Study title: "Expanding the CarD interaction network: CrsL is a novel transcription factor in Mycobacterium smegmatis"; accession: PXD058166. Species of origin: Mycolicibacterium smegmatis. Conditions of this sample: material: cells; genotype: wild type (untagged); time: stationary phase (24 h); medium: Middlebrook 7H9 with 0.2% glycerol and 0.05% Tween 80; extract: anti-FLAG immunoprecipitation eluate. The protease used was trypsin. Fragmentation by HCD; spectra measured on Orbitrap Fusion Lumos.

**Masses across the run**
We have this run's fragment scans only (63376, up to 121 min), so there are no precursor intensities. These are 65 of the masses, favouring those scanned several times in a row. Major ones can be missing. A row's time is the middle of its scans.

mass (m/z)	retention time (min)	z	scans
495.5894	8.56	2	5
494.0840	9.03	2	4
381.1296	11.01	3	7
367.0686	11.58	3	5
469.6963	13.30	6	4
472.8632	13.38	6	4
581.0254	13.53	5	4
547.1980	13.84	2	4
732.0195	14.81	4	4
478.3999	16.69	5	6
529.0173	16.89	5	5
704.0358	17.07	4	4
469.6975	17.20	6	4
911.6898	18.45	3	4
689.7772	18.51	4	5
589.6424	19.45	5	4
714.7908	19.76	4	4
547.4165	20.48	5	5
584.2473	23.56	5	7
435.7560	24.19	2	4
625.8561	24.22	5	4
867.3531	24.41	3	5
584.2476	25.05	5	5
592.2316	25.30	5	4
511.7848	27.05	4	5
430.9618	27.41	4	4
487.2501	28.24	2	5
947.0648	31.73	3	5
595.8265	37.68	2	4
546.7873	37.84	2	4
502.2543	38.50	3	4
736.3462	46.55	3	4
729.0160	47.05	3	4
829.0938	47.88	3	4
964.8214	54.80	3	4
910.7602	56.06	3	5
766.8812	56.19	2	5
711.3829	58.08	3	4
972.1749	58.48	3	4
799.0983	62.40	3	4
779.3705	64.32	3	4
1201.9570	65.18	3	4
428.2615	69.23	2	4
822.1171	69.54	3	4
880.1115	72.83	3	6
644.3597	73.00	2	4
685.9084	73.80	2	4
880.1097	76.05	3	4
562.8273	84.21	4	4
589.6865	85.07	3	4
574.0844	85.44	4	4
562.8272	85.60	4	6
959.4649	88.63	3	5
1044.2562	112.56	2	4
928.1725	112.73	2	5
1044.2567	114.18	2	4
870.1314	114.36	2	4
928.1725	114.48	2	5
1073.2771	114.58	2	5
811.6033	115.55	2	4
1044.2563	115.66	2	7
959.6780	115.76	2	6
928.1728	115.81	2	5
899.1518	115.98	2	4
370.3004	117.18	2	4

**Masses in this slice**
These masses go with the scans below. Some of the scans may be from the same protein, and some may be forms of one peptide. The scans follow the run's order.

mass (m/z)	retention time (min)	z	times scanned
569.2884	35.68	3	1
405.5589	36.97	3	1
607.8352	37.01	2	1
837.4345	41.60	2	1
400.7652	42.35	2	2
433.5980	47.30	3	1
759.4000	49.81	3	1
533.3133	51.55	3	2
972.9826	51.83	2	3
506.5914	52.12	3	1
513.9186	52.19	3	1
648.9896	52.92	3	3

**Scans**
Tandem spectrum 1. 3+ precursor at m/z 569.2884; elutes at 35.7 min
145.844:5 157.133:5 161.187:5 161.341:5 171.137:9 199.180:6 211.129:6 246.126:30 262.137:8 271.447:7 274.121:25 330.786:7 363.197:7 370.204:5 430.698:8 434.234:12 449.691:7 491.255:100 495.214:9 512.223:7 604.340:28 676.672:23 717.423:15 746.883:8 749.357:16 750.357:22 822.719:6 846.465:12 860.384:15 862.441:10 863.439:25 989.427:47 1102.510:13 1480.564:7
Leading candidate: RSPEW(+31.99)TAELLGATSR
Estimated confidence: 35%
From: tRNA pseudouridine synthase A (truA, I7FGI9), if the peptide is right
Fragment assignments:
491.255 → y5+
989.427 → b8+
604.340 → y6+
717.423 → y7+
860.384 → b7+
1102.510 → b9+
846.465 → y8+
434.234 → y4+
495.214 → b8++
430.698 → b7++
363.197 → y3+

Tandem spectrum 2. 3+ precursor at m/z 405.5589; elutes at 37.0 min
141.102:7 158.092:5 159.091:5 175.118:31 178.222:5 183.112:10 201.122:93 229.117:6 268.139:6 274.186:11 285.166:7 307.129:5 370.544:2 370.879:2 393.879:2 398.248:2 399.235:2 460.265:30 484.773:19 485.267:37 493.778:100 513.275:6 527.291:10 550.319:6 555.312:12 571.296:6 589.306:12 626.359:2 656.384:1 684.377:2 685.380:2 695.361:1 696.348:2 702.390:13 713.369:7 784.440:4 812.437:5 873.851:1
Leading candidate: DLQRLEWVR
Estimated confidence: 99%
From: tRNA pseudouridine synthase A (truA, I7FGI9)
Fragment assignments:
493.778 → y7++
201.122 → a2+
485.267 → y7-NH3++
175.118 → y1+
460.265 → y3+
484.773 → y7-H2O++
702.390 → y5+
589.306 → y4+
274.186 → y2+
527.291 → int. QRLE
285.166 → int. QR
513.275 → b4+
571.296 → y4-H2O+
550.319 → y8++
229.117 → b2+
159.091 → imm(W)
158.092 → y1-NH3+
398.248 → int. LQR
399.235 → int. RLE
684.377 → y5-H2O+
626.359 → b5+

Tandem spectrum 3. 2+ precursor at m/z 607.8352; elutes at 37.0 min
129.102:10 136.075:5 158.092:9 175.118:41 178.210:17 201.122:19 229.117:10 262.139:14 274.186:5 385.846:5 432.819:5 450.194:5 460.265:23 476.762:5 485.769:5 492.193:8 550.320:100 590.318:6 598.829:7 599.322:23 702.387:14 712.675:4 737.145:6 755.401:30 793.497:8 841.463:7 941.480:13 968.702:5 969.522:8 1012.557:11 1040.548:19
Same neutral mass as scan 2, at another charge and at about the same time. Shared peaks include that scan's b2+, y1+, y2+, y3+, y5+ and y8++.
Leading candidate: DLQRLEWVR
Estimated confidence: 99%
From: tRNA pseudouridine synthase A (truA, I7FGI9)
Fragment assignments:
550.320 → y8++
175.118 → y1+
755.401 → b6+
460.265 → y3+
599.322 → precursor-NH3++
1040.548 → b8+
201.122 → a2+
702.387 → y5+
941.480 → b7+
1012.557 → a8+
229.117 → b2+
158.092 → y1-NH3+
969.522 → y7-NH3+
598.829 → precursor-H2O++
841.463 → y6-NH3+
274.186 → y2+

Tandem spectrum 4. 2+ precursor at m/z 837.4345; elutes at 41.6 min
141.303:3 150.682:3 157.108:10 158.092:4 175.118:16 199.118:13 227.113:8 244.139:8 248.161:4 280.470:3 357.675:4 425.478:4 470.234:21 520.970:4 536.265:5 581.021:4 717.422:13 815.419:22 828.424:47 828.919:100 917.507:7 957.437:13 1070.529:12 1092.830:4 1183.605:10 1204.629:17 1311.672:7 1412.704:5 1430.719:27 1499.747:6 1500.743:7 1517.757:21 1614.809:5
Leading candidate: RSPEWTAELLGATSR
Estimated confidence: 99%
From: tRNA pseudouridine synthase A (truA, I7FGI9)
Fragment assignments:
828.919 → precursor-NH3++
828.424 → precursor-H2O++
1430.719 → y13+
470.234 → b4+
1517.757 → y14+
1204.629 → y11+
175.118 → y1+
717.422 → y7+
957.437 → b8+
1070.529 → b9+
1183.605 → b10+
157.108 → y1-H2O+
244.139 → b2+
227.113 → b2-NH3+
1311.672 → b12+
1500.743 → y14-NH3+
917.507 → y9+
1499.747 → b14+
1412.704 → b13+
158.092 → y1-NH3+

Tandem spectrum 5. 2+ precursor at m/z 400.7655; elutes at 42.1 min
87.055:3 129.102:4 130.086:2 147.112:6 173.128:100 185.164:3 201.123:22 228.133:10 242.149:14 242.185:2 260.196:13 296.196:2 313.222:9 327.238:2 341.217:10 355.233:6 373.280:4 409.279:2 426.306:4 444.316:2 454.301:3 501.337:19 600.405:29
Leading candidate: SLVGALLK
Estimated confidence: 98%
From: tRNA pseudouridine synthase A (truA, I7FGI9)
Fragment assignments:
173.128 → a2+
600.405 → y6+
201.123 → b2+
501.337 → y5+
242.149 → int. GAL
260.196 → y2+
228.133 → int. VGA
341.217 → int. LVGA
355.233 → int. GALL
147.112 → y1+
129.102 → y1-H2O+
426.306 → y4-H2O+
373.280 → y3+
444.316 → y4+
130.086 → y1-NH3+
242.185 → y2-H2O+

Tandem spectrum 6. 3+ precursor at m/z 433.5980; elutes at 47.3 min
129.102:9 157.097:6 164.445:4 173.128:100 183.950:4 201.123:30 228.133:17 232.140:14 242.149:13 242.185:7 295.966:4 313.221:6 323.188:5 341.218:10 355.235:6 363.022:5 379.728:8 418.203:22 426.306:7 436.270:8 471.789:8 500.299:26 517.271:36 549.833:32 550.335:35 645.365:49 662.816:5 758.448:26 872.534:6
Compared with scan 5, this peptide measures about 498.26 Da heavier. Shared peaks include that scan's b2+. Shifted by that mass: scan 5's y1+ to 645.365 (y6+ here), y2+ to 758.448 (y7+ here).
Leading candidate: SLVGALLKVGEGR
Estimated confidence: 99%
From: tRNA pseudouridine synthase A (truA, I7FGI9)
Fragment assignments:
173.128 → a2+
645.365 → y6+
517.271 → y5+
550.335 → y11++ isotope
549.833 → y11++
201.123 → b2+
500.299 → y10++
758.448 → y7+
418.203 → y4+
228.133 → int. VGA
232.140 → y2+
242.149 → int. GAL
341.218 → int. LVGA
129.102 → int. VG-CO
379.728 → y7++
436.270 → y8++
471.789 → y9++
242.185 → int. LK
426.306 → int. ALLK
157.097 → int. VG
355.235 → int. GALL
323.188 → y6++

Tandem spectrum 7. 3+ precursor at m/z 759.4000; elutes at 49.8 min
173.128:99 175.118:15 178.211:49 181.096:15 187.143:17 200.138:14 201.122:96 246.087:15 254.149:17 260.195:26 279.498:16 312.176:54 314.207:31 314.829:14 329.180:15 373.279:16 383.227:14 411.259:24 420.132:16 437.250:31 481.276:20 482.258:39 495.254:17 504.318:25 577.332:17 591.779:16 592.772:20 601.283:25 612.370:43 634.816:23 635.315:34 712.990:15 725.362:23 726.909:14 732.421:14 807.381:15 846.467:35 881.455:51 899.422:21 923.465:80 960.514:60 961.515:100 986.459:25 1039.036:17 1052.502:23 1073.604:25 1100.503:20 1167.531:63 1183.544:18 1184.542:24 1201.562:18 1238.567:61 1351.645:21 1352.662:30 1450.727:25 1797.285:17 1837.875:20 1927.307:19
Leading candidate: SLISNPTLVLADEPTANLDHR
Estimated confidence: 99%
From: ABC transporter related protein (MSMEI_2465, I7FJL6)
Fragment assignments:
173.128 → a2+
201.122 → b2+
923.465 → y8+
1167.531 → y10+
1238.567 → y11+
312.176 → y2+
881.455 → y16++
314.207 → b3+
1450.727 → y13+
411.259 → int. PTLV
725.362 → y6+
1052.502 → y9+
1351.645 → y12+
175.118 → y1+
383.227 → b4-H2O+

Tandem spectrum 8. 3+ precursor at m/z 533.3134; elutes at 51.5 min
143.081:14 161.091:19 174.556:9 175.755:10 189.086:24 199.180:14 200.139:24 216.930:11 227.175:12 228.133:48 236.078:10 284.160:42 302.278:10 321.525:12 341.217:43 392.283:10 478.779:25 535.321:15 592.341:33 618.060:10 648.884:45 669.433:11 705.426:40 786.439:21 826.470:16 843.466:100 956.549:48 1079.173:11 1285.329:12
Leading candidate: STLLNIIGGLDRPTK
Estimated confidence: 99%
From: ABC transporter related protein (MSMEI_2465, I7FJL6)
Fragment assignments:
843.466 → y8+
228.133 → int. LN
956.549 → y9+
648.884 → y12++
341.217 → int. LLN
284.160 → b3-H2O+
705.426 → y13++
592.341 → y11++
478.779 → y9++
189.086 → b2+
200.139 → int. LN-CO
786.439 → y7+
161.091 → a2+
535.321 → y10++
199.180 → int. LL-CO
227.175 → int. LL

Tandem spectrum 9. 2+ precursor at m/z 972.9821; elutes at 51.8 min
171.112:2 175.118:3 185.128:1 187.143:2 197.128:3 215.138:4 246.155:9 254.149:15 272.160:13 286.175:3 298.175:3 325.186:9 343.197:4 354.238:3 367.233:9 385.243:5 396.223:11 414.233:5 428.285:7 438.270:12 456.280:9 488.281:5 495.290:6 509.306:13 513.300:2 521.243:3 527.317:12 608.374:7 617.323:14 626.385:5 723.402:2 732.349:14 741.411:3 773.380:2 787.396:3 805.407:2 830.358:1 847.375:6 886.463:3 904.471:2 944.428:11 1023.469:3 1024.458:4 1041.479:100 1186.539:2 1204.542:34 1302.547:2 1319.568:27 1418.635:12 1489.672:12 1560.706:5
Leading candidate: GLTLAAVDYPPDDELEAR
Estimated confidence: 99%
From: tRNA pseudouridine synthase A (truA, I7FGI9)
Fragment assignments:
1041.479 → y9+
1204.542 → y10+
1319.568 → y11+
254.149 → b3-H2O+
732.349 → y6+
617.323 → y5+
272.160 → b3+
509.306 → b6-H2O+
1489.672 → y13+
1418.635 → y12+
527.317 → b6+
438.270 → b5-H2O+
944.428 → y8+
456.280 → b5+
246.155 → y2+
367.233 → b4-H2O+
608.374 → b7-H2O+
428.285 → a5+
847.375 → y7+
488.281 → y4+
626.385 → b7+
385.243 → b4+
1560.706 → y14+
1024.458 → y9-NH3+
215.138 → int. LT
175.118 → y1+
197.128 → int. LT-H2O
886.463 → b9-H2O+
521.243 → y9++
286.175 → int. TLA
1023.469 → y9-H2O+
741.411 → b8+
171.112 → b2+
187.143 → int. LT-CO
904.471 → b9+
1186.539 → y10-H2O+
723.402 → b8-H2O+
1302.547 → y11-NH3+
185.128 → int. LA

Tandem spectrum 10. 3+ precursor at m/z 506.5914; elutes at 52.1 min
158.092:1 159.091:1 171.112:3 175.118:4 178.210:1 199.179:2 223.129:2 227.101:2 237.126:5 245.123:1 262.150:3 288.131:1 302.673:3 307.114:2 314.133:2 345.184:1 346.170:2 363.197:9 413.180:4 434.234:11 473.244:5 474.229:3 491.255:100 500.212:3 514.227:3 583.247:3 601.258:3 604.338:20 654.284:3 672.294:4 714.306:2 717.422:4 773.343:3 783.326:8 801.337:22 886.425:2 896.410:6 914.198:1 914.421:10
Against scan 4, the neutral mass is about 156.10 Da lighter. Recurring here: that scan's y1+ and y7+. Moved by the same mass: scan 4's b4+ to 314.133 (b3+ here), b8+ to 801.337 (b7+ here), b9+ to 914.421 (b8+ here).
Leading candidate: SPEWTAELLGATSR
Estimated confidence: 99%
From: tRNA pseudouridine synthase A (truA, I7FGI9)
Fragment assignments:
491.255 → y5+
801.337 → b7+
604.338 → y6+
434.234 → y4+
914.421 → b8+
363.197 → y3+
783.326 → b7-H2O+
896.410 → b8-H2O+
473.244 → y5-H2O+
237.126 → y5-H2O++
175.118 → y1+
413.180 → int. PEW
672.294 → b6+
717.422 → y7+
601.258 → b5+
773.343 → a7+
654.284 → b6-H2O+
302.673 → y6++
262.150 → y2+
171.112 → int. LG
474.229 → y5-NH3+
500.212 → b4+
514.227 → int. PEWT
583.247 → b5-H2O+
714.306 → int. PEWTAE
314.133 → b3+
227.101 → int. PE
346.170 → y3-NH3+
886.425 → a8+
158.092 → y1-NH3+
245.123 → y2-NH3+
159.091 → imm(W)
345.184 → y3-H2O+
288.131 → int. WT

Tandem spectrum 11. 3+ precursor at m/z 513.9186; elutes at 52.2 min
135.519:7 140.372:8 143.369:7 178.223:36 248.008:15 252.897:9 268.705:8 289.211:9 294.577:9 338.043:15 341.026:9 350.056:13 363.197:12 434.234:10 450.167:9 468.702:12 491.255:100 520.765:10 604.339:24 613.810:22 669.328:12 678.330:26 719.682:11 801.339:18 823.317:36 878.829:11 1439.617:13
Against scan 10, this peptide measures about 21.98 Da heavier. Shared peaks include scan 10's y3+, y4+, y5+ and y6+. Shifted by that mass: that scan's b7+ to 823.317.
Leading candidate: SPEWTAELLGATSR, carrying a sodium ion in place of a proton (+21.982 Da) at an undetermined site
Estimated confidence: 90%
From: tRNA pseudouridine synthase A (truA, I7FGI9)
Fragment assignments:
491.255 → y5+
823.317 → b7+
678.330 → y12++
604.339 → y6+
613.810 → y11++
363.197 → y3+
669.328 → y12-H2O++
434.234 → y4+
520.765 → y10++

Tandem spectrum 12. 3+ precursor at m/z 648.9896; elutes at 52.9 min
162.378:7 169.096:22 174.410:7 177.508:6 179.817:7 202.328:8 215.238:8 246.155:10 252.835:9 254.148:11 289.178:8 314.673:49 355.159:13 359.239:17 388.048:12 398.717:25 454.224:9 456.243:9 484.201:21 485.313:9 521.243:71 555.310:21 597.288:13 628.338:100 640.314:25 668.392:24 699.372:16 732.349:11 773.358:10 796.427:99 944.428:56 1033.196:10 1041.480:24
Same neutral mass as scan 9, in a different charge state. The peaks in common include scan 9's y2+, y6+, y8+, y9+ and y9++.
Leading candidate: GLTLAAVDYPPDDELEAR
Estimated confidence: 60%
From: tRNA pseudouridine synthase A (truA, I7FGI9), if the peptide is right
Fragment assignments:
521.243 → y9++
944.428 → y8+
1041.480 → y9+
254.148 → b3-H2O+
732.349 → y6+
246.155 → y2+

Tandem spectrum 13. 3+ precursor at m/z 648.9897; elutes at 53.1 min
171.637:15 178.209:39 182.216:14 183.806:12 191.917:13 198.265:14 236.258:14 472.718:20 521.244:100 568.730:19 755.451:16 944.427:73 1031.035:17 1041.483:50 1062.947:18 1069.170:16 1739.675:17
The same neutral mass as scan 9, in a different charge state. The peaks in common include scan 9's y8+, y9+ and y9++.
Leading candidate: GLTLAAVDYPPDDELEAR
Estimated confidence: 60%
From: tRNA pseudouridine synthase A (truA, I7FGI9), if the peptide is right
Fragment assignments:
521.244 → y9++
944.427 → y8+
1041.483 → y9+
472.718 → y8++

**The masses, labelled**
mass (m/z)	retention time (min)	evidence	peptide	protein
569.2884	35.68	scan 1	RSPEW(+31.99)TAELLGATSR (only a guess)	truA, if the peptide is right
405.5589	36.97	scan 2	DLQRLEWVR	truA
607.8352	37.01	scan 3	DLQRLEWVR	truA
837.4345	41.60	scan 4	RSPEWTAELLGATSR	truA
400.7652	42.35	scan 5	SLVGALLK	truA
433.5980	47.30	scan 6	SLVGALLKVGEGR	truA
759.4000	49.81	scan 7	SLISNPTLVLADEPTANLDHR	ABC transporter related protein (I7FJL6)
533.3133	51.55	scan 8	STLLNIIGGLDRPTK	ABC transporter related protein (I7FJL6)
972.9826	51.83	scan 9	GLTLAAVDYPPDDELEAR	truA
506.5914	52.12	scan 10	SPEWTAELLGATSR	truA
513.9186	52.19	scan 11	SPEWTAELLGATSR with a sodium ion in place of a proton (+21.982 Da) (unlocalised)	truA
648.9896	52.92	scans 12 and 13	GLTLAAVDYPPDDELEAR (uncertain)	truA, if the peptide is right

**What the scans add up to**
- Scans 2, 3, 4, 5, 6, 9, 10 and 11: 6 peptides of tRNA pseudouridine synthase A (truA, I7FGI9). These scans cover residues 203-211, 232-259 and 270-287 of its 302 residues. Scans 1, 12 and 13 may belong here too.
- Scans 7 and 8: 2 peptides of ABC transporter related protein (MSMEI_2465, I7FJL6). These scans cover residues 64-78 and 174-194 of its 240 residues.